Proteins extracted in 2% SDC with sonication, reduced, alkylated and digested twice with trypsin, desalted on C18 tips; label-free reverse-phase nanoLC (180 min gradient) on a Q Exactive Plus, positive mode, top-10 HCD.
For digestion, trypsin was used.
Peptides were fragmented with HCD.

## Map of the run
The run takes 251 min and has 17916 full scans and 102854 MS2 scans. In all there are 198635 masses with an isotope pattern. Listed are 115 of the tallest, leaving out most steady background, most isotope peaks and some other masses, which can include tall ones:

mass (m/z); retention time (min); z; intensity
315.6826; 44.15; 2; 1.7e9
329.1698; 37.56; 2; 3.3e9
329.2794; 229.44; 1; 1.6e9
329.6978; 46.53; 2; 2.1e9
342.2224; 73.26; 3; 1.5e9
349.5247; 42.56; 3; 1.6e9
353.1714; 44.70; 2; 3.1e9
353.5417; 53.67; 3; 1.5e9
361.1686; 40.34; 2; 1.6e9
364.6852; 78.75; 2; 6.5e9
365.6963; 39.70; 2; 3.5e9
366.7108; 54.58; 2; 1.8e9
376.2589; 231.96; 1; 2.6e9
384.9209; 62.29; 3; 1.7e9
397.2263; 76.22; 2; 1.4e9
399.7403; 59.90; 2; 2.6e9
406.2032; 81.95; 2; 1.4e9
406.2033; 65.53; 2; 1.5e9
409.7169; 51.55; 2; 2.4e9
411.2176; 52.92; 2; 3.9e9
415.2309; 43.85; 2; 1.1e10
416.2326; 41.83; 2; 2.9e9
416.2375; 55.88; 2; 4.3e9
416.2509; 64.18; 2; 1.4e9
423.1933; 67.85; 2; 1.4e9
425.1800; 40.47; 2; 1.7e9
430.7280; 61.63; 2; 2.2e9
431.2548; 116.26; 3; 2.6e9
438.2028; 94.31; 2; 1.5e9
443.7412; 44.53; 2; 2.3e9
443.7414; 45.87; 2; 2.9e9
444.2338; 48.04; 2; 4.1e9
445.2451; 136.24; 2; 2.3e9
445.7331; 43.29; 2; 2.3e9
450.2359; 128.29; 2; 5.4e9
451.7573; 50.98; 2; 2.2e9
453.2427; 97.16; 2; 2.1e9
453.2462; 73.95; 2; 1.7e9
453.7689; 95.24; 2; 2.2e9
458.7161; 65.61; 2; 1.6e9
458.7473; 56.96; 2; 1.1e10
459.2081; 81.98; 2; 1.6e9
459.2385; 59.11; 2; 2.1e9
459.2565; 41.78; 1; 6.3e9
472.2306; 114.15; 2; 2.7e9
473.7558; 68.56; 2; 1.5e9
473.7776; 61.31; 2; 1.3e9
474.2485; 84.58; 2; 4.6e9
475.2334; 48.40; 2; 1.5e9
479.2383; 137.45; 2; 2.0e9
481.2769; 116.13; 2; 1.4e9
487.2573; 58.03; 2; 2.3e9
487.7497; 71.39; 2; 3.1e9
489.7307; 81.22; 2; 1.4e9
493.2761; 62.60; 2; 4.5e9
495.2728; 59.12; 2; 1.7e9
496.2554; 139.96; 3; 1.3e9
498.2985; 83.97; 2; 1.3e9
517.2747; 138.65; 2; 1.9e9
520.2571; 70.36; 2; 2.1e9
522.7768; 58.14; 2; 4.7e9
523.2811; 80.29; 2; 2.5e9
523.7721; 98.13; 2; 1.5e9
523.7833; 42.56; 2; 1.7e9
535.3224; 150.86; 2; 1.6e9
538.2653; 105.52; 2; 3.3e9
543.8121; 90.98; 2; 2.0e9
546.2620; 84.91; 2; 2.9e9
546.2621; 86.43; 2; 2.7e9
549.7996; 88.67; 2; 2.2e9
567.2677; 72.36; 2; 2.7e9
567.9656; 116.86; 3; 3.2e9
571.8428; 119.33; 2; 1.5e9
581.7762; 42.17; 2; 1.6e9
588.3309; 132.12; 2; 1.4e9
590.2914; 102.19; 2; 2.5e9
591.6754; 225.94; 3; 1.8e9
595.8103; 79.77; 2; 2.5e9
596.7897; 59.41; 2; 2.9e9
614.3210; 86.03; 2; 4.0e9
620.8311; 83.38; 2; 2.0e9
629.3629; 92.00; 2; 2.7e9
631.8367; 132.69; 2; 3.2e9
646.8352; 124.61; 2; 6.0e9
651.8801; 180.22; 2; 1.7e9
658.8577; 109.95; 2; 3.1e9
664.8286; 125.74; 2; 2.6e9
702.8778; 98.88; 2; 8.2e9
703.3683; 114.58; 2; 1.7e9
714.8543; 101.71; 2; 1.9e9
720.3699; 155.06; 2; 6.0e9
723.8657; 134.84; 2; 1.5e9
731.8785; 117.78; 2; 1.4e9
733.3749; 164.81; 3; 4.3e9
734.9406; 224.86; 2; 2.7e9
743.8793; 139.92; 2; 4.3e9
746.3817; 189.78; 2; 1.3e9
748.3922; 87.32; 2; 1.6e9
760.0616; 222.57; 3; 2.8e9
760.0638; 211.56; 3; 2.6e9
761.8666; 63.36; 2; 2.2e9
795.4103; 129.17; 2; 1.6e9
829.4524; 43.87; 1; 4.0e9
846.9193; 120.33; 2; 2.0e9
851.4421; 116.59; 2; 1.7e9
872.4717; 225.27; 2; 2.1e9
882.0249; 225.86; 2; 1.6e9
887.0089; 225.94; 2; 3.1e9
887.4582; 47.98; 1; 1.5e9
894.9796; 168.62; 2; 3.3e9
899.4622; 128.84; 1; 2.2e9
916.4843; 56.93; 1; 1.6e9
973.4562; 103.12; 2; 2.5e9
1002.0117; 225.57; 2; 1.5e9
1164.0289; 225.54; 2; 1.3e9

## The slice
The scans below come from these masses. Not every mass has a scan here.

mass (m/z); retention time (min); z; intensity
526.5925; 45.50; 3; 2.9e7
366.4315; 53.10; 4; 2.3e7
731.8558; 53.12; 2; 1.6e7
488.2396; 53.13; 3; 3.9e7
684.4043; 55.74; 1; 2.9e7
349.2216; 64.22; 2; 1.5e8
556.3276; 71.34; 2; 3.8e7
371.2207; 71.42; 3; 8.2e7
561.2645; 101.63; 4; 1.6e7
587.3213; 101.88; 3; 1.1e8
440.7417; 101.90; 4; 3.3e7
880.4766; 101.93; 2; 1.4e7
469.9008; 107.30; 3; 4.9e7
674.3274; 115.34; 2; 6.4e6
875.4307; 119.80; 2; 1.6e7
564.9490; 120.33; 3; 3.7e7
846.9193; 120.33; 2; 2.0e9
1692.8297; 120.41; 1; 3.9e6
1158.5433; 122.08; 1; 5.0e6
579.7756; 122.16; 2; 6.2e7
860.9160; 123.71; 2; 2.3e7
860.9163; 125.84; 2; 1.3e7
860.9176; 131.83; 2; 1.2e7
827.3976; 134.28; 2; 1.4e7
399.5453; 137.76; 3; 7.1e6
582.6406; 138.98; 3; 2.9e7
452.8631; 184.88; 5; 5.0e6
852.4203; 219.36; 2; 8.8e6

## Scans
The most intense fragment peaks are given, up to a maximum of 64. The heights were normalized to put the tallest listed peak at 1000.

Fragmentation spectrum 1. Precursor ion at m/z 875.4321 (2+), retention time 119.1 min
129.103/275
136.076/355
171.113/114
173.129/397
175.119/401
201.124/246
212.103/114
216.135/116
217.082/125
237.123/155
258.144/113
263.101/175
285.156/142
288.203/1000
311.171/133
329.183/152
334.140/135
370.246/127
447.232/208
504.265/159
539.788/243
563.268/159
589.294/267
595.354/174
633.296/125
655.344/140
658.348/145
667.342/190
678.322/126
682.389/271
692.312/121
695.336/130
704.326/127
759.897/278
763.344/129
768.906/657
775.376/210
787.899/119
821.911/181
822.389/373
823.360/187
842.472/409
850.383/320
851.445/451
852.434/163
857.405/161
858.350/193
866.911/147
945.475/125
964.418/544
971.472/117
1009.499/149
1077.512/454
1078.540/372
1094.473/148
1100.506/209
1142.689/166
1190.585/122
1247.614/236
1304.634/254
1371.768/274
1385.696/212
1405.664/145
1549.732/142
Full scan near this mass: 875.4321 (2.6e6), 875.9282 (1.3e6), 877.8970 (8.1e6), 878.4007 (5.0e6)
Ion assignments: 563.268 y4; 692.312 y5; 763.344 y6; 850.383 y7; 964.418 y8; 1077.512 y9; 1190.585 y10; 1247.614 y11; 1304.634 y12; 1405.664 y13; 1549.732 y15; 775.376 y15(2+); 201.124 b2; 258.144 b3; 129.103 y1-H2O; 655.344 b8-H2O; 173.129 a2; 866.911 parent-NH3(2+); 329.183 internal TGGL
Match: SIGSTGGLLNSAETE[Carbamidomethyl]EK
Confidence in the match: speculative
Other possibilities: SIGSTGGLLNSAETEE[Carbamidomethyl]K [speculative]

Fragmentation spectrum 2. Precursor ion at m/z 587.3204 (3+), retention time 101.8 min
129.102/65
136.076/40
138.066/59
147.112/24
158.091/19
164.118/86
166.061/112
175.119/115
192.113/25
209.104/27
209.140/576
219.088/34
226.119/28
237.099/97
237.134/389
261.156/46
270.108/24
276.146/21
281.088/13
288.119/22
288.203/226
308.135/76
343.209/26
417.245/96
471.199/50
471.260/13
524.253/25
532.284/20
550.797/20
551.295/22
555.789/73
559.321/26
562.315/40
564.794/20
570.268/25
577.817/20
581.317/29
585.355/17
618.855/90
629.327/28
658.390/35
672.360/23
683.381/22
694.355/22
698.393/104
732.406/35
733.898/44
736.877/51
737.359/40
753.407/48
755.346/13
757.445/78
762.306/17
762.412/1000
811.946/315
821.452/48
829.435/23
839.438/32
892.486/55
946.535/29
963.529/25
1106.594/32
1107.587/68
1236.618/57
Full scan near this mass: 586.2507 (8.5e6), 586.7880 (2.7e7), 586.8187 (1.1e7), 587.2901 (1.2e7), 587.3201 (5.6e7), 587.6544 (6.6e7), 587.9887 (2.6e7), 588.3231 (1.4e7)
Ion assignments: 175.119 y1; 288.203 y2; 417.245 y3; 629.327 y5; 562.315 y10(2+); 618.855 y11(2+); 683.381 y12(2+); 733.898 y13(2+); 762.412 y14(2+); 811.946 y15(2+); 237.134 b2; 524.253 b5; 694.355 b7; 672.360 b13(2+); 736.877 b14(2+); 158.091 y1-NH3; 839.438 y7-NH3; 1106.594 y10-NH3; 753.407 y14-H2O(2+); 276.146 b3-H2O; 209.140 a2; 581.317 parent-H2O(3+); 270.108 internal GTE-H2O; 288.119 internal GTE
Match: HVGTEIGPIARPDEIR
Confidence in the match: firm

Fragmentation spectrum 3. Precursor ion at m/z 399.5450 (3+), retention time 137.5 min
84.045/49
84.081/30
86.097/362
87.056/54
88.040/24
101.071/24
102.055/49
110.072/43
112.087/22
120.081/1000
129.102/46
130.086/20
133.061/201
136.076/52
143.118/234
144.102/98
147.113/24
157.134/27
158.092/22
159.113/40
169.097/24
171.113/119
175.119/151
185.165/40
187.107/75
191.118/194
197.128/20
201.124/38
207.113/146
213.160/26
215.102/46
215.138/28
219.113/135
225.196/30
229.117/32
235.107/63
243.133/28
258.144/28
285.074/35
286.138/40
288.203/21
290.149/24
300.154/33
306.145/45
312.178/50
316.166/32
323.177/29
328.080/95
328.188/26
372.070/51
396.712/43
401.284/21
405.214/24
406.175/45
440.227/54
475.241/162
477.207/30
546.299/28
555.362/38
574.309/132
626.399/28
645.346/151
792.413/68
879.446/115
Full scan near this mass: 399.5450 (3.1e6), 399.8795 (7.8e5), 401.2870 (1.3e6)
Ion assignments: 175.119 y1; 312.178 y2; 475.241 y3; 574.309 y4; 645.346 y5; 323.177 y5(2+); 792.413 y6; 396.712 y6(2+); 235.107 b2; 405.214 b4; 158.092 y1-NH3; 316.166 b3-H2O; 207.113 a2; 143.118 internal VA-CO; 159.113 internal SV-CO; 169.097 internal SV-H2O; 171.113 internal VA; 187.107 internal SV; 191.118 internal AF-CO; 219.113 internal AF; 258.144 internal SVA; 290.149 internal AFA; 110.072 H immonium; 112.087 R-NH3 immonium; 120.081 F immonium; 136.076 Y immonium
Match: FSVAFAVYHR
Confidence in the match: firm

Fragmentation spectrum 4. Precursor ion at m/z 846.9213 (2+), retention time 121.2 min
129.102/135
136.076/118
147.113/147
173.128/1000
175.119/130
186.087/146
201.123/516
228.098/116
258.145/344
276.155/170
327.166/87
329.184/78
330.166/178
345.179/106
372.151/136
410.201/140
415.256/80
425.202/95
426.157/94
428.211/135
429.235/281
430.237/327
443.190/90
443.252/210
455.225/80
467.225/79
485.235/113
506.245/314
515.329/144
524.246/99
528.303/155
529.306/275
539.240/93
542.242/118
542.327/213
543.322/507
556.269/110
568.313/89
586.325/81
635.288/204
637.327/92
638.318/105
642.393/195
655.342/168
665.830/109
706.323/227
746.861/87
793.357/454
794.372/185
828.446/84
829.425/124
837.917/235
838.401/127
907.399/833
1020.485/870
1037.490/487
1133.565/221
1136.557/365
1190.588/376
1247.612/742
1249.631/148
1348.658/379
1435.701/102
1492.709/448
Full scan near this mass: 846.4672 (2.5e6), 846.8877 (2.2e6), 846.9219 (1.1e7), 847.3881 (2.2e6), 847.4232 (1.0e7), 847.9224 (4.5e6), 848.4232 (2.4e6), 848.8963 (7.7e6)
Ion assignments: 147.113 y1; 276.155 y2; 506.245 y4; 635.288 y5; 706.323 y6; 793.357 y7; 907.399 y8; 1020.485 y9; 1133.565 y10; 1190.588 y11; 1247.612 y12; 1348.658 y13; 1435.701 y14; 1492.709 y15; 746.861 y15(2+); 201.123 b2; 258.145 b3; 345.179 b4; 129.102 y1-H2O; 665.830 y13-H2O(2+); 327.166 b4-H2O; 428.211 b5-H2O; 485.235 b6-H2O; 655.342 b8-H2O; 173.128 a2; 837.917 parent-H2O(2+); 838.401 parent-NH3(2+); 329.184 internal TGGL
Match: SIGSTGGLLNSAETEEK
Confidence in the match: firm

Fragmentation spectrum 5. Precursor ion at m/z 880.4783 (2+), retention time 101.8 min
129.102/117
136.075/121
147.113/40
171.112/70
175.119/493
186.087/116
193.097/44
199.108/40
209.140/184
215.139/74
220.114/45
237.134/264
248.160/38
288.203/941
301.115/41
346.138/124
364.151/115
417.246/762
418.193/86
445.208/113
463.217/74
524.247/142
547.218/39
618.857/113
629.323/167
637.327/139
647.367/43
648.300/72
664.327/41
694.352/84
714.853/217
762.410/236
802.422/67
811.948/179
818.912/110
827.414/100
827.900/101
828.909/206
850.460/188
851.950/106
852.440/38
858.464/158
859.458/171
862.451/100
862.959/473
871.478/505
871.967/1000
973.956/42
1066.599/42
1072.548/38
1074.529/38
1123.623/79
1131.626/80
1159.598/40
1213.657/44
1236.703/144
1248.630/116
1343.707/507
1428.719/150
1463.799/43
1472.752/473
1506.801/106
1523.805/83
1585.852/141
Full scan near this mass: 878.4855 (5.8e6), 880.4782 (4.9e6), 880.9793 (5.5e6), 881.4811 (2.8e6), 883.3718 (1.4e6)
The same neutral mass as scan 2, at another charge and at about the same time. Shared peaks include that scan's b7, y1, y2, y3, y5, y11(2+), y14(2+) and y15(2+).
Ion assignments: 175.119 y1; 288.203 y2; 417.246 y3; 629.323 y5; 1066.599 y9; 1123.623 y10; 1236.703 y11; 618.857 y11(2+); 1523.805 y14; 762.410 y14(2+); 811.948 y15(2+); 237.134 b2; 524.247 b5; 637.327 b6; 694.352 b7; 1131.626 b11; 1343.707 b13; 1472.752 b14; 1506.801 y14-NH3; 209.140 a2; 871.478 parent-H2O(2+); 871.967 parent-NH3(2+); 171.112 internal IG
Match: HVGTEIGPIARPDEIR
Confidence in the match: firm

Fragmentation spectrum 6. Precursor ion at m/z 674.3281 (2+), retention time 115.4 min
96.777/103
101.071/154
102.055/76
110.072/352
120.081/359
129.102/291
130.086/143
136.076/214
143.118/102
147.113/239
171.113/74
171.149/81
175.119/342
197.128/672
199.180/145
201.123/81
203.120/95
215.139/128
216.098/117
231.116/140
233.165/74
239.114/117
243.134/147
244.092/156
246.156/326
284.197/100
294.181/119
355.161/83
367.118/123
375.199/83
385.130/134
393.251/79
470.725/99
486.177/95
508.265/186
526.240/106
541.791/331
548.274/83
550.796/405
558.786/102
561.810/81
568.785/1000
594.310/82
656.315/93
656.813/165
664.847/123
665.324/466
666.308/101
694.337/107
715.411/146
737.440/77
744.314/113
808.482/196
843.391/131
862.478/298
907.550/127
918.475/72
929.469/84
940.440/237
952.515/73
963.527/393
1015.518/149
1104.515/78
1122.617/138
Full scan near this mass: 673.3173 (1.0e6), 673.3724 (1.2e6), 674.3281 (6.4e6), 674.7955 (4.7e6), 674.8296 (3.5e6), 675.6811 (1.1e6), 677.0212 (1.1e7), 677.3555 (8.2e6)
Ion assignments: 175.119 y1; 246.156 y2; 375.199 y3; 715.411 y6; 862.478 y7; 963.527 y8; 550.796 y9(2+); 594.310 y10(2+); 385.130 b3; 486.177 b4; 541.791 y9-H2O(2+); 367.118 b3-H2O; 665.324 parent-H2O(2+); 102.055 E immonium; 110.072 H immonium; 120.081 F immonium
Match: C[Carbamidomethyl]SHTFNLLEAR
Confidence in the match: firm

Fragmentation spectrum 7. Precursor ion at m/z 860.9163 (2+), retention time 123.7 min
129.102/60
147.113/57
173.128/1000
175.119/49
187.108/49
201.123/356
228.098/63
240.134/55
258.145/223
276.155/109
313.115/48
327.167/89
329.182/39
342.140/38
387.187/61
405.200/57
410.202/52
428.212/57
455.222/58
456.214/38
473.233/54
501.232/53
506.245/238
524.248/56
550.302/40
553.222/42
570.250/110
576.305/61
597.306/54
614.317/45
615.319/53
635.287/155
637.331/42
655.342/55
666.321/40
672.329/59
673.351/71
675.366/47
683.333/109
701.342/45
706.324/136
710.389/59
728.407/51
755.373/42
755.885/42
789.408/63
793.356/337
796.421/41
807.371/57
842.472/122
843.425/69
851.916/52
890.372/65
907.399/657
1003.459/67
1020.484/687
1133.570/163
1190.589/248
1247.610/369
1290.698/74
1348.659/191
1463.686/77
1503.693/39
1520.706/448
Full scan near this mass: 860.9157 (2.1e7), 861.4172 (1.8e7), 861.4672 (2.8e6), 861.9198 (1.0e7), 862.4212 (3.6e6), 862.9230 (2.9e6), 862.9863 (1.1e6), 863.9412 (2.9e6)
Against scan 4, this peptide measures about 27.99 Da heavier. The peaks in common include scan 4's y6, y7, y8, y9, y10, y11, y12 and y13. Moved by the same mass: scan 4's y14 to 1463.686, y15 to 1520.706.
Ion assignments: 147.113 y1; 276.155 y2; 405.200 y3; 506.245 y4; 635.287 y5; 706.324 y6; 793.356 y7; 907.399 y8; 1020.484 y9; 1133.570 y10; 1190.589 y11; 1247.610 y12; 1348.659 y13; 1463.686 y14; 1520.706 y15; 201.123 b2; 258.145 b3; 701.342 b8; 129.102 y1-H2O; 387.187 y3-H2O; 890.372 y8-NH3; 1003.459 y9-NH3; 666.321 y13-NH3(2+); 1503.693 y15-NH3; 240.134 b3-H2O; 570.250 b7-H2O; 683.333 b8-H2O; 796.421 b9-H2O; 173.128 a2; 673.351 a8; 851.916 parent-H2O(2+); 329.182 internal TGGL
Match: SIGS[Formyl]TGGLLNSAETEEK
Confidence in the match: fair
Other possibilities: SIGST[Formyl]GGLLNSAETEEK [speculative]

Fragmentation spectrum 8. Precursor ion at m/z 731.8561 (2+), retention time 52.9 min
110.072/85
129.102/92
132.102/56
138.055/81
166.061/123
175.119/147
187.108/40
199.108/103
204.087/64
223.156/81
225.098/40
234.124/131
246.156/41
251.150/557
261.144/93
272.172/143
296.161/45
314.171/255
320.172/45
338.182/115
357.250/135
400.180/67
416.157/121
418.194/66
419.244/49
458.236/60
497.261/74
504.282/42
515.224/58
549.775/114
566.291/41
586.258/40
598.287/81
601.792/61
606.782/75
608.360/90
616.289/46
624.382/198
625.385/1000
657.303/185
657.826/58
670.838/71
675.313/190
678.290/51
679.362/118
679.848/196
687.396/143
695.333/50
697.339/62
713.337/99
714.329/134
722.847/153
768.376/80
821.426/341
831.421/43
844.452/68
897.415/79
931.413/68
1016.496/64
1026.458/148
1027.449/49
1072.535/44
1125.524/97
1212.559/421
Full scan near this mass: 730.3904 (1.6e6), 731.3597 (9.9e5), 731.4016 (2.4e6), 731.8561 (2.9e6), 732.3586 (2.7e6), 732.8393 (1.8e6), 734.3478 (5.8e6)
Ion assignments: 175.119 y1; 246.156 y2; 497.261 y4; 697.339 y6; 768.376 y7; 897.415 y8; 1026.458 y9; 1125.524 y10; 1212.559 y11; 606.782 y11(2+); 675.313 y12(2+); 251.150 b2; 338.182 b3; 566.291 b5; 695.333 b6; 320.172 b3-H2O; 419.244 b4-H2O; 223.156 a2; 722.847 parent-H2O(2+); 110.072 H immonium
Match: LHSVEEAAEHNAR
Confidence in the match: firm

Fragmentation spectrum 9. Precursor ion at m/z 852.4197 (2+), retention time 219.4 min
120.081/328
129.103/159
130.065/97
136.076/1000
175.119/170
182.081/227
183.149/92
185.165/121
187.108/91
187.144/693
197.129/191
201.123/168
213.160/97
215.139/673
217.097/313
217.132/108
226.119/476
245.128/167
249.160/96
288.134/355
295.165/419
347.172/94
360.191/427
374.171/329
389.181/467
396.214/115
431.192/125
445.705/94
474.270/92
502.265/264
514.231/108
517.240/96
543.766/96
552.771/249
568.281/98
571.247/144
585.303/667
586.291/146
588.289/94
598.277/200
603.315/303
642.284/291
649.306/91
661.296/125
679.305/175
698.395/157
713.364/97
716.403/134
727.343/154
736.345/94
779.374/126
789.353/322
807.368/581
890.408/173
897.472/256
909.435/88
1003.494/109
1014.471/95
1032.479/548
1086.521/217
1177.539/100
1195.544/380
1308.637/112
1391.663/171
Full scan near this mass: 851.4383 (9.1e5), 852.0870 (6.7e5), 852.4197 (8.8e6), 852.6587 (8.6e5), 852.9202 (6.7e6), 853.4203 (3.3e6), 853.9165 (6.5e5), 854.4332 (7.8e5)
Ion assignments: 182.081 y1; 295.165 y2; 396.214 y3; 897.472 y7; 679.305 b6; 807.368 b8; 1032.479 b10; 1195.544 b11; 1308.637 b12; 217.097 b2-H2O; 288.134 b3-H2O; 661.296 b6-H2O; 789.353 b8-H2O; 1014.471 b10-H2O; 1177.539 b11-H2O; 1391.663 b13-H2O; 779.374 a8; 226.119 internal GAP; 374.171 internal PFE; 389.181 internal PQY; 431.192 internal PFEG; 502.265 internal PQYI; 603.315 internal PQYIT; 716.403 internal PQYITL; 120.081 F immonium; 136.076 Y immonium
Match: FSAPFEGAPQYITLY
Confidence in the match: firm

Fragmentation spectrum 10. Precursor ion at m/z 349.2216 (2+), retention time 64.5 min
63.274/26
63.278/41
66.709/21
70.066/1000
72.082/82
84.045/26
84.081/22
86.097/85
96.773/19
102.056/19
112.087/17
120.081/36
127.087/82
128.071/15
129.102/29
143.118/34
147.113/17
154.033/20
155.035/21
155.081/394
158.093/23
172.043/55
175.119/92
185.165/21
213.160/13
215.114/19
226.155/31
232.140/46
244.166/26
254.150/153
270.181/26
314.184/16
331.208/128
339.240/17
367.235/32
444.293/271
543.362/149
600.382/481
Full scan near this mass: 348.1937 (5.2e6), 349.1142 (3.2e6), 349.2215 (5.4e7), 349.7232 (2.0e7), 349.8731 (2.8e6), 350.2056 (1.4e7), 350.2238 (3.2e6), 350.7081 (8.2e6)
Ion assignments: 175.119 y1; 232.140 y2; 331.208 y3; 444.293 y4; 543.362 y5; 600.382 y6; 155.081 b2; 254.150 b3; 367.235 b4; 158.093 y1-NH3; 215.114 y2-NH3; 314.184 y3-NH3; 127.087 a2; 226.155 a3; 339.240 a4; 185.165 internal VL-CO; 213.160 internal VL; 270.181 internal GVL; 70.066 P immonium; 72.082 V immonium; 86.097 L/I immonium; 112.087 R-NH3 immonium
Match: PGVLVGR
Confidence in the match: tentative
Other possibilities: PGVIVGR [tentative]

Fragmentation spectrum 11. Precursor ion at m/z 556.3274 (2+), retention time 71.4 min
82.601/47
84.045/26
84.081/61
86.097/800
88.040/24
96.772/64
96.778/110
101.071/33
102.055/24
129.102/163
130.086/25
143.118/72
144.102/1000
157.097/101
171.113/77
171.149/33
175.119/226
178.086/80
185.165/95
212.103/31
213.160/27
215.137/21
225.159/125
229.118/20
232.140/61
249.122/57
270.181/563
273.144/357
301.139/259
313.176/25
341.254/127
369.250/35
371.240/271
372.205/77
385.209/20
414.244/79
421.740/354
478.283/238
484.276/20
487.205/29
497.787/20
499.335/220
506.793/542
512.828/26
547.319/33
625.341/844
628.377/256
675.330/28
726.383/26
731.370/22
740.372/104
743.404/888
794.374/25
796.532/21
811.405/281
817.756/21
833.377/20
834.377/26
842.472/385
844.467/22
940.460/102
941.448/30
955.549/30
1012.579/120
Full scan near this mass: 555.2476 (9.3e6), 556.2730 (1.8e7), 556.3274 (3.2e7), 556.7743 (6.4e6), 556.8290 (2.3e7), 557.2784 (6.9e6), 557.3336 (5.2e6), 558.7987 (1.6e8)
Ion assignments: 175.119 y1; 371.240 y3; 499.335 y4; 628.377 y5; 743.404 y6; 372.205 y6(2+); 842.472 y7; 421.740 y7(2+); 955.549 y8; 478.283 y8(2+); 1012.579 y9; 506.793 y9(2+); 157.097 b2; 270.181 b3; 369.250 b4; 484.276 b5; 726.383 y6-NH3; 497.787 y9-H2O(2+); 129.102 a2; 341.254 a4; 547.319 parent-H2O(2+); 143.118 internal GL-CO; 171.113 internal GL; 185.165 internal LV-CO; 213.160 internal LV; 385.209 internal GLVD; 84.045 E-H2O immonium; 84.081 K-NH3 immonium; 86.097 L/I immonium; 88.040 D immonium; 102.055 E immonium
Match: VGLVDEKPVR
Confidence in the match: firm

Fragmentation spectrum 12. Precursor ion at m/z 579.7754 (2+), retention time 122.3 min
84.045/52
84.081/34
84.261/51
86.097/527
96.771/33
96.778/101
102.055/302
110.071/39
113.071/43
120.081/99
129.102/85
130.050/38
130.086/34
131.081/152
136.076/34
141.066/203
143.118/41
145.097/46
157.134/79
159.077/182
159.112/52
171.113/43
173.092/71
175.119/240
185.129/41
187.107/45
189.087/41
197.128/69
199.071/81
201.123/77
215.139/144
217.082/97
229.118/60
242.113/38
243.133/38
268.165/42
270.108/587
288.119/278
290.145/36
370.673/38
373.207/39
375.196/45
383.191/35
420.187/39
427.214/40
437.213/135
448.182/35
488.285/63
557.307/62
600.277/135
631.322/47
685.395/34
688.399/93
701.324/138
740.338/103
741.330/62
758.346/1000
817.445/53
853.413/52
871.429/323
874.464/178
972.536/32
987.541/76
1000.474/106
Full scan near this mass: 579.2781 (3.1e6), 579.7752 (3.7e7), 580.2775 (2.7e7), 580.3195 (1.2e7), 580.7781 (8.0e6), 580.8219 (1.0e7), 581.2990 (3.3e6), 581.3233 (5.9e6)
Ion assignments: 175.119 y1; 290.145 y2; 437.213 y3; 600.277 y4; 701.324 y5; 758.346 y6; 871.429 y7; 1000.474 y8; 159.077 b2; 288.119 b3; 420.187 y3-NH3; 740.338 y6-H2O; 370.673 y6-H2O(2+); 853.413 y7-H2O; 427.214 y7-H2O(2+); 141.066 b2-H2O; 270.108 b3-H2O; 383.191 b4-H2O; 131.081 a2; 143.118 internal IG-CO; 171.113 internal IG; 189.087 internal SE-CO; 199.071 internal SE-H2O; 215.139 internal EI-CO; 217.082 internal SE; 243.133 internal EI; 84.045 E-H2O immonium; 86.097 L/I immonium; 102.055 E immonium; 120.081 F immonium; 136.076 Y immonium
Match: ASEIGTYFDR
Confidence in the match: firm

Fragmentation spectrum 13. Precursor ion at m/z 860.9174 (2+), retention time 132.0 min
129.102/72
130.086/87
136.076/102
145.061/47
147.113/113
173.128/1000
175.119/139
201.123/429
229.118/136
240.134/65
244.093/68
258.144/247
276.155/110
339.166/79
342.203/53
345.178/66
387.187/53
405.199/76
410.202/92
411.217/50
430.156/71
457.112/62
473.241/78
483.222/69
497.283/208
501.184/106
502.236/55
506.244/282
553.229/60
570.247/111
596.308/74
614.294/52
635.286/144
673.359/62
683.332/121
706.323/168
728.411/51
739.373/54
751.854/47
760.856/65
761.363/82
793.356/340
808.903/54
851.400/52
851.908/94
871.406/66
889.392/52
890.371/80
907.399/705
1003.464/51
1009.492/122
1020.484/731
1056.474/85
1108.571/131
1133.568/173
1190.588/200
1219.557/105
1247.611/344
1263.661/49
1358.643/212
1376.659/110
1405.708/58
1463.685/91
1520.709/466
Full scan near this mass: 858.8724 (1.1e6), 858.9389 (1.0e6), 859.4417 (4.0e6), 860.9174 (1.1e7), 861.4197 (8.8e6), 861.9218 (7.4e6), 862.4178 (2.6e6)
Relative to scan 4, this peptide measures about 27.99 Da heavier. Recurring here: scan 4's y5, y6, y7, y8, y9, y10, y11 and y12. Moved by the same mass, divided by the ion's charge: that scan's y13 to 1376.659, y14 to 1463.685, y15 to 1520.709, y15(2+) to 760.856.
Ion assignments: 147.113 y1; 276.155 y2; 405.199 y3; 506.244 y4; 635.286 y5; 706.323 y6; 793.356 y7; 907.399 y8; 1020.484 y9; 1133.568 y10; 1190.588 y11; 1247.611 y12; 1376.659 y13; 1463.685 y14; 1520.709 y15; 760.856 y15(2+); 201.123 b2; 258.144 b3; 345.178 b4; 129.102 y1-H2O; 130.086 y1-NH3; 387.187 y3-H2O; 889.392 y8-H2O; 890.371 y8-NH3; 1003.464 y9-NH3; 502.236 y9-NH3(2+); 1358.643 y13-H2O; 751.854 y15-H2O(2+); 240.134 b3-H2O; 570.247 b7-H2O; 683.332 b8-H2O; 173.128 a2; 851.908 parent-H2O(2+); 145.061 internal GS; 244.093 internal T[Formyl]GG; 761.363 y15(2+) isotope
Match: SIGST[Formyl]GGLLNSAETEEK
Confidence in the match: good

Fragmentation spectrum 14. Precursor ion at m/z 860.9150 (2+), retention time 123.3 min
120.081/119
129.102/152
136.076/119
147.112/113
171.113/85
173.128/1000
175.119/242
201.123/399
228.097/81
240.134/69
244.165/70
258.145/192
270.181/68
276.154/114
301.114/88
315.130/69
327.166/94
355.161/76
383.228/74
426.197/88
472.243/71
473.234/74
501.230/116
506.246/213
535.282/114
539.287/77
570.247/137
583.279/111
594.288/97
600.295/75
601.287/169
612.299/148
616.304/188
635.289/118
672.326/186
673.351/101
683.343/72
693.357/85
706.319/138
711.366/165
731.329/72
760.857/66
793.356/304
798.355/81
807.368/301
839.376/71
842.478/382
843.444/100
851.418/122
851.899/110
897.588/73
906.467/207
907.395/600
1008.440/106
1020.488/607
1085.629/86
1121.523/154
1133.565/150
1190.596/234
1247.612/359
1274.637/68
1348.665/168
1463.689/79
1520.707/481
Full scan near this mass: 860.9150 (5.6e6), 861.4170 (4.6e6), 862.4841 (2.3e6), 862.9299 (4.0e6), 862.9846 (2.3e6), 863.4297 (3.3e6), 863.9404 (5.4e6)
The same precursor as scan 13, but 9 min earlier. A modification may sit on another residue here, which would move the fragments between the two sites. Recurring here: that scan's y8, y9, y10, y11, y12, y14, y15 and y15(2+).
Ion assignments: 147.112 y1; 276.154 y2; 506.246 y4; 635.289 y5; 706.319 y6; 793.356 y7; 907.395 y8; 1020.488 y9; 1133.565 y10; 1190.596 y11; 1247.612 y12; 1348.665 y13; 1463.689 y14; 1520.707 y15; 760.857 y15(2+); 201.123 b2; 258.145 b3; 129.102 y1-H2O; 240.134 b3-H2O; 355.161 b4-H2O; 570.247 b7-H2O; 683.343 b8-H2O; 173.128 a2; 851.899 parent-H2O(2+); 171.113 internal IG
Match: SIGS[Formyl]TGGLLNSAETEEK
Confidence in the match: good

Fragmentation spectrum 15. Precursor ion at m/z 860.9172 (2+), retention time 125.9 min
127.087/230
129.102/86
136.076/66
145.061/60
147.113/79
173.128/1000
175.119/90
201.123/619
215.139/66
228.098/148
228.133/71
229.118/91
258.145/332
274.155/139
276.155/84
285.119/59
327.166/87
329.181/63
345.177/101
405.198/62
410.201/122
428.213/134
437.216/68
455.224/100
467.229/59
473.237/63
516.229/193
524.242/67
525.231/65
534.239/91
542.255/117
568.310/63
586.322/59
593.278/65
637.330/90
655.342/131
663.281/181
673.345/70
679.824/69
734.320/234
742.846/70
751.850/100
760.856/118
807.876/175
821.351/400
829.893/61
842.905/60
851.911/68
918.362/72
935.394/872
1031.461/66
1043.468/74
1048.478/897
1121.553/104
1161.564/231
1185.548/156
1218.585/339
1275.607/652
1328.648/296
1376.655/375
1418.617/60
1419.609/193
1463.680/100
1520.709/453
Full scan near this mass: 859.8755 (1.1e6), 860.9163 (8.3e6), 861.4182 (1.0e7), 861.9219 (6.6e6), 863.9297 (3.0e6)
Same precursor as scan 13, but 6 min earlier. A modification may sit on another residue here, which would move the fragments between the two sites. The peaks in common include scan 13's b4, y1, y2, y3, y13, y14, y15 and y15(2+).
Ion assignments: 147.113 y1; 276.155 y2; 405.198 y3; 534.239 y4; 663.281 y5; 734.320 y6; 821.351 y7; 935.394 y8; 1048.478 y9; 1161.564 y10; 1218.585 y11; 1275.607 y12; 1376.655 y13; 1463.680 y14; 1520.709 y15; 760.856 y15(2+); 201.123 b2; 258.145 b3; 345.177 b4; 673.345 b8; 129.102 y1-H2O; 516.229 y4-H2O; 918.362 y8-NH3; 1031.461 y9-NH3; 679.824 y13-H2O(2+); 751.850 y15-H2O(2+); 327.166 b4-H2O; 428.213 b5-H2O; 542.255 b7-H2O; 655.342 b8-H2O; 173.128 a2; 851.911 parent-H2O(2+); 145.061 internal GS; 228.133 internal LN; 329.181 internal TGGL
Match: SIGSTGGLLNSAET[Formyl]EEK
Confidence in the match: good

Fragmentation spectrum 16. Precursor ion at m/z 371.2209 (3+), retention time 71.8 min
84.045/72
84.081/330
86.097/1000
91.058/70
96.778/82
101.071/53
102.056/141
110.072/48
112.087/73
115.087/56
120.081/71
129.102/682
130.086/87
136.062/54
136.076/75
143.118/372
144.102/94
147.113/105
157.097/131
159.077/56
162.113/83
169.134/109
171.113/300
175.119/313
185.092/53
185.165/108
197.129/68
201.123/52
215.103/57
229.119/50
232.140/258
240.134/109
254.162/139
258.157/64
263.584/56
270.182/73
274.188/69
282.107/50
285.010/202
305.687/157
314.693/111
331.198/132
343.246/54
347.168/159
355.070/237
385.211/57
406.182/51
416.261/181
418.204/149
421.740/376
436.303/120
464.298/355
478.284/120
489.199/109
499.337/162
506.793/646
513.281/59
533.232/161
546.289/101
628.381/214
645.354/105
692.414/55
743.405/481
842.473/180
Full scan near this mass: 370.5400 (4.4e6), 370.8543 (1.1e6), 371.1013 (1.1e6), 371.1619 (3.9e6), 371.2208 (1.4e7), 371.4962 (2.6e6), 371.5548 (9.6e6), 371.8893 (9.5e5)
Same neutral mass as scan 11, at another charge and at about the same time. Shared peaks include that scan's y1, y4, y5, y6, y7, y7(2+), y8(2+) and y9(2+).
Ion assignments: 175.119 y1; 274.188 y2; 499.337 y4; 628.381 y5; 314.693 y5(2+); 743.405 y6; 842.473 y7; 421.740 y7(2+); 478.284 y8(2+); 506.793 y9(2+); 157.097 b2; 270.182 b3; 305.687 y5-H2O(2+); 129.102 a2; 143.118 internal GL-CO; 169.134 internal PV-CO; 171.113 internal GL; 197.129 internal PV; 215.103 internal VD; 385.211 internal GLVD; 84.045 E-H2O immonium; 84.081 K-NH3 immonium; 86.097 L/I immonium; 102.056 E immonium; 112.087 R-NH3 immonium
Match: VGLVDEKPVR
Confidence in the match: firm

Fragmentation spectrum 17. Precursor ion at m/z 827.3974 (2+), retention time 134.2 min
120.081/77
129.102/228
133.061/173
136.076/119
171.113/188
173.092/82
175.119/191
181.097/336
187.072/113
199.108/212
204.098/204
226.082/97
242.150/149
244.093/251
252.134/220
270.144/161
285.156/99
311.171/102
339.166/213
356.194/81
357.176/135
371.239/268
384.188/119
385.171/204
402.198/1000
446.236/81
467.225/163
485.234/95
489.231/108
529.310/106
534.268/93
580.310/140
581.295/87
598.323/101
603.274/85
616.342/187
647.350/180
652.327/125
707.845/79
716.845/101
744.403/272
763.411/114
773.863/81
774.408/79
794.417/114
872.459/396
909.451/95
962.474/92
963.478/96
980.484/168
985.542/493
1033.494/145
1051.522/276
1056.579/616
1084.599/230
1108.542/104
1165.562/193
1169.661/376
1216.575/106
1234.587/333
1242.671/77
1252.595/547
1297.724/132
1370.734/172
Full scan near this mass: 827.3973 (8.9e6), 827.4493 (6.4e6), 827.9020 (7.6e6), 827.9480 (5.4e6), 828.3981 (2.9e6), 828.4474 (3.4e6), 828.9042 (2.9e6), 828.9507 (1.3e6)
Ion assignments: 133.061 y1; 204.098 y2; 402.198 y4; 489.231 y5; 603.274 y7; 534.268 b5; 647.350 b6; 794.417 b7; 909.451 b8; 980.484 b9; 1051.522 b10; 1108.542 b11; 1165.562 b12; 1252.595 b13; 187.072 y2-NH3; 384.188 y4-H2O; 385.171 y4-NH3; 962.474 b9-H2O; 1234.587 b13-H2O; 716.845 b15-H2O(2+); 173.092 a2; 270.144 a3; 357.176 internal SPTA; 120.081 F immonium; 963.478 b9-H2O isotope
Match: EAPVHLFDAAGGSPTAN
Confidence in the match: firm

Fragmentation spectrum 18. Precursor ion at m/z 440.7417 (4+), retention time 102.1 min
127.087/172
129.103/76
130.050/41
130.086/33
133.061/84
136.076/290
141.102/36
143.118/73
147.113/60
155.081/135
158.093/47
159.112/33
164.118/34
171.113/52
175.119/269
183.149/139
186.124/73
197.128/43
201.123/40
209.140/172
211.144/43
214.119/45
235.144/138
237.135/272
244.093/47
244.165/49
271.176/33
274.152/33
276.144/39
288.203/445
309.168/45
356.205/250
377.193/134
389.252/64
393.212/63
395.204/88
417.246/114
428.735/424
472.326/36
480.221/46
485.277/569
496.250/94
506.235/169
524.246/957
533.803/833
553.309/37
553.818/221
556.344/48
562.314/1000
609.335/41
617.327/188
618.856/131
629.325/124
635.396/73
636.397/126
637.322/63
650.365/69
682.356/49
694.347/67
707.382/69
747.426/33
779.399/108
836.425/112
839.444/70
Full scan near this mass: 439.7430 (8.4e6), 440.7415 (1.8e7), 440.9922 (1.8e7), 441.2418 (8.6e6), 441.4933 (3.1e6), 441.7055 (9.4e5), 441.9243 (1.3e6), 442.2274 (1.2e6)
The same neutral mass as scan 2, at another charge and at about the same time. The peaks in common include that scan's b5, b7, y1, y2, y3, y5, y10(2+) and y11(2+).
Ion assignments: 175.119 y1; 288.203 y2; 417.246 y3; 629.325 y5; 428.735 y7(2+); 485.277 y8(2+); 533.803 y9(2+); 356.205 y9(3+); 562.314 y10(2+); 618.856 y11(2+); 237.135 b2; 395.204 b4; 524.246 b5; 694.347 b7; 158.093 y1-NH3; 271.176 y2-NH3; 839.444 y7-NH3; 553.309 y10-H2O(2+); 276.144 b3-H2O; 377.193 b4-H2O; 506.235 b5-H2O; 209.140 a2; 496.250 a5; 127.087 internal GP-CO; 143.118 internal IG-CO; 155.081 internal GP; 171.113 internal IG; 183.149 internal PI-CO; 211.144 internal PI; 650.365 internal PIARPD
Match: HVGTEIGPIARPDEIR
Confidence in the match: firm

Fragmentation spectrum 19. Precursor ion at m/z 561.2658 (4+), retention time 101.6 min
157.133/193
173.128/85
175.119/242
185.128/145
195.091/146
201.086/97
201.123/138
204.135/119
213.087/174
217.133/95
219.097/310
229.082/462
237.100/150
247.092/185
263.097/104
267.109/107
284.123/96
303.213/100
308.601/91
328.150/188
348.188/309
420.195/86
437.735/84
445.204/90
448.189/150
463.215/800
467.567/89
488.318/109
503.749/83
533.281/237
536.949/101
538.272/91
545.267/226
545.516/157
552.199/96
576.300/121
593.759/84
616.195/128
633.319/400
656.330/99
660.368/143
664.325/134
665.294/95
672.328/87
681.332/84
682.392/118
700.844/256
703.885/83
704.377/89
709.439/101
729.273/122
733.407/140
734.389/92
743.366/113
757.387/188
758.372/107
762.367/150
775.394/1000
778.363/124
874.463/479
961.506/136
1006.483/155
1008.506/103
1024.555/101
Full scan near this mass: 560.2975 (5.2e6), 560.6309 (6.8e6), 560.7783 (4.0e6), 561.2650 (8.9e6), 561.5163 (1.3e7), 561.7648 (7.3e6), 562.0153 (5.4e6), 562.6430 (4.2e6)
Ion assignments: 204.135 y2; 348.188 y4; 463.215 y5; 576.300 y6; 633.319 y7; 762.367 y8; 1006.483 y10; 503.749 y10(2+); 700.844 y13(2+); 467.567 y13(3+); 757.387 y14(2+); 195.091 b2; 616.195 b5; 308.601 b5(2+); 729.273 b6; 445.204 b11(3+); 552.199 b5-CH4SO; 778.363 b7-CH4SO; 545.267 parent-CH4SO(4+); 545.516 parent-CH4SO(4+) isotope
Match: HGM[Oxidation]NC[Carbamidomethyl]LLHEKPFEGIN[Deamidated]GSGK
Confidence in the match: good

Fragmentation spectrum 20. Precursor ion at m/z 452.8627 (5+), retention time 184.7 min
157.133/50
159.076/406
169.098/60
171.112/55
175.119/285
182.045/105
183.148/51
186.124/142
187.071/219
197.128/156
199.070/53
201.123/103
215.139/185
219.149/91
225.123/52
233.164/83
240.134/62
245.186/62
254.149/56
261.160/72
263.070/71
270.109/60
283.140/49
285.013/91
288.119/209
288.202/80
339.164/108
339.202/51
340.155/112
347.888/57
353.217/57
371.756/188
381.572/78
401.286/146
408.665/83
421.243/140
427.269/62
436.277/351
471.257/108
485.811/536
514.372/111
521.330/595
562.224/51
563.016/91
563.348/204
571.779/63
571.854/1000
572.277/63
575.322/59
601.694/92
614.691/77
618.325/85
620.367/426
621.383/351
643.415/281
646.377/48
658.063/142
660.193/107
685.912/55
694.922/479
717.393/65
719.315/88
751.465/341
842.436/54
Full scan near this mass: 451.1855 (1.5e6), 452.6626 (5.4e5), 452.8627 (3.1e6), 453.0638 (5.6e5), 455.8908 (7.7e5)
Ion assignments: none
Match: none found

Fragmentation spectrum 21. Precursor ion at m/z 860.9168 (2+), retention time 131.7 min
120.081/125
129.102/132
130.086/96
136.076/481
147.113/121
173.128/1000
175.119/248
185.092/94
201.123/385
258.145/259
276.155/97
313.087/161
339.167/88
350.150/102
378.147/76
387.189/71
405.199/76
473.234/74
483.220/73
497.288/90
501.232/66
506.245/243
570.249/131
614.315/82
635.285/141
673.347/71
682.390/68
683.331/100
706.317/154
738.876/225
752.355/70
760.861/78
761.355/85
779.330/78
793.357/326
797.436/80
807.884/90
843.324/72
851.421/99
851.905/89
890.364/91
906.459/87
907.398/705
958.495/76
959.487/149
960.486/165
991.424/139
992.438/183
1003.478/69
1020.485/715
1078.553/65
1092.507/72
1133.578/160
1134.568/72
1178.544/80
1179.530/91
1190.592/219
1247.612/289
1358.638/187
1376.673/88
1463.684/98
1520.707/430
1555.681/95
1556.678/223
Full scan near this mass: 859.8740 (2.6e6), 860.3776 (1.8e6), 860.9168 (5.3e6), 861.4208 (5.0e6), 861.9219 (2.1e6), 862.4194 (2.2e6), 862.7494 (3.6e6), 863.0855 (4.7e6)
The same precursor as scan 15, but 6 min later. A modification may sit on another residue here, which would move the fragments between the two sites. Shared peaks include scan 15's b2, b3, y1, y2, y3, y14, y15 and y15(2+).
Ion assignments: 147.113 y1; 276.155 y2; 405.199 y3; 506.245 y4; 635.285 y5; 793.357 y7; 907.398 y8; 1020.485 y9; 1133.578 y10; 1190.592 y11; 1247.612 y12; 1463.684 y14; 1520.707 y15; 760.861 y15(2+); 201.123 b2; 258.145 b3; 129.102 y1-H2O; 130.086 y1-NH3; 387.189 y3-H2O; 1358.638 y13-H2O; 570.249 b7-H2O; 683.331 b8-H2O; 173.128 a2; 851.905 parent-H2O(2+)
Match: SIGST[Formyl]GGLLNSAETEEK
Confidence in the match: fair
Other possibilities: SIGS[Formyl]TGGLLNSAETEEK [speculative]

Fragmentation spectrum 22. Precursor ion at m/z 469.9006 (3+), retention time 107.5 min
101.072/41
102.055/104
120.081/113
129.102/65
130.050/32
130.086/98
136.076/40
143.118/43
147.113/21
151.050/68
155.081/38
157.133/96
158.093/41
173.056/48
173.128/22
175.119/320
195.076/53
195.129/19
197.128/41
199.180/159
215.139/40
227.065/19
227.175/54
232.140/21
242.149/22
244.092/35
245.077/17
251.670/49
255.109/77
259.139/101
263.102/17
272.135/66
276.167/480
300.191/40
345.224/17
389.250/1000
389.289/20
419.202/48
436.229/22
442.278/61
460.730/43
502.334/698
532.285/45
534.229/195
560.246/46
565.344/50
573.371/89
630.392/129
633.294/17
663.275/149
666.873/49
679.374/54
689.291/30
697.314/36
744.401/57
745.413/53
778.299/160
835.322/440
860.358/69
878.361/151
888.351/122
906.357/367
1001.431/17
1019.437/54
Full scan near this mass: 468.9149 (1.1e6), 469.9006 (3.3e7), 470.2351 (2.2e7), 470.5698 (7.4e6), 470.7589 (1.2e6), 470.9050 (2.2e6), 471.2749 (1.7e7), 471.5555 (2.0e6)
Ion assignments: none
Match: not identified

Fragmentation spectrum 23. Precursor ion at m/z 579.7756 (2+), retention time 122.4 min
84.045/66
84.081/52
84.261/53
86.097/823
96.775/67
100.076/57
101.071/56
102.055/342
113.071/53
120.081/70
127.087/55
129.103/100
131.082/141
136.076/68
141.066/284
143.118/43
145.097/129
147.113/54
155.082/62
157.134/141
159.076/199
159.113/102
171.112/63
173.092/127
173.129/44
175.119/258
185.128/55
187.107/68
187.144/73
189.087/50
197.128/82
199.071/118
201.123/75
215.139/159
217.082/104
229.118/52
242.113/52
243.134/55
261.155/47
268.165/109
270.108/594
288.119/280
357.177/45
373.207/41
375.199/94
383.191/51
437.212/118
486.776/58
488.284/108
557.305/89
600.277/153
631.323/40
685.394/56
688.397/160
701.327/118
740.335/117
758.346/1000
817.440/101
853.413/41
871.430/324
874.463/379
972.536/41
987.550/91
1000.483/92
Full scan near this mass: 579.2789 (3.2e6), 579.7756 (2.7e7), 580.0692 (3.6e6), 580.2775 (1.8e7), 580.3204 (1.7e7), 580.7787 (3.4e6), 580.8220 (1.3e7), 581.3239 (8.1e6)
Same precursor as scan 12 and at about the same time. Shared peaks include scan 12's b2, b3, y1, y3, y4, y5, y6 and y7.
Ion assignments: 175.119 y1; 437.212 y3; 600.277 y4; 701.327 y5; 758.346 y6; 871.430 y7; 159.076 b2; 288.119 b3; 740.335 y6-H2O; 853.413 y7-H2O; 141.066 b2-H2O; 270.108 b3-H2O; 383.191 b4-H2O; 131.082 a2; 143.118 internal IG-CO; 171.112 internal IG; 189.087 internal SE-CO; 199.071 internal SE-H2O; 215.139 internal EI-CO; 217.082 internal SE; 243.134 internal EI; 84.045 E-H2O immonium; 86.097 L/I immonium; 102.055 E immonium; 120.081 F immonium; 136.076 Y immonium
Match: ASEIGTYFDR
Confidence in the match: firm

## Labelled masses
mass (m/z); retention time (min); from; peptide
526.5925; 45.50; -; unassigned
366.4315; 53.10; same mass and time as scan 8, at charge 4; LHSVEEAAEHNAR
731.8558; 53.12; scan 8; LHSVEEAAEHNAR
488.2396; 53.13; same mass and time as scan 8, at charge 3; LHSVEEAAEHNAR
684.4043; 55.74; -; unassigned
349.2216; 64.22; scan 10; PGVLVGR (I or L uncertain)
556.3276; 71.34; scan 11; VGLVDEKPVR
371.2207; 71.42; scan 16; VGLVDEKPVR
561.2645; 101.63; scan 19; HGM[Oxidation]NC[Carbamidomethyl]LLHEKPFEGIN[Deamidated]GSGK
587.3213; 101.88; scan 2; HVGTEIGPIARPDEIR
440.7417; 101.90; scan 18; HVGTEIGPIARPDEIR
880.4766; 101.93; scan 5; HVGTEIGPIARPDEIR
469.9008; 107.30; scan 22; unassigned
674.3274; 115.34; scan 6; C[Carbamidomethyl]SHTFNLLEAR
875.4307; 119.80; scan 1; SIGSTGGLLNSAETE[Carbamidomethyl]EK (only a guess)
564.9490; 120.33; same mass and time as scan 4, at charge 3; SIGSTGGLLNSAETEEK
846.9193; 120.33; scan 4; SIGSTGGLLNSAETEEK
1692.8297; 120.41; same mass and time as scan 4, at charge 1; SIGSTGGLLNSAETEEK
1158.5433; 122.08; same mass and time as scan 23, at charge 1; ASEIGTYFDR
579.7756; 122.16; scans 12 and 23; ASEIGTYFDR
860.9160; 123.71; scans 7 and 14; SIGS[Formyl]TGGLLNSAETEEK
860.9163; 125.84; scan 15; SIGSTGGLLNSAET[Formyl]EEK
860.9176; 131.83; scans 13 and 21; SIGST[Formyl]GGLLNSAETEEK
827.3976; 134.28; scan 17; EAPVHLFDAAGGSPTAN
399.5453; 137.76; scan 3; FSVAFAVYHR
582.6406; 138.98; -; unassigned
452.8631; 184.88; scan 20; unassigned
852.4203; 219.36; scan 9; FSAPFEGAPQYITLY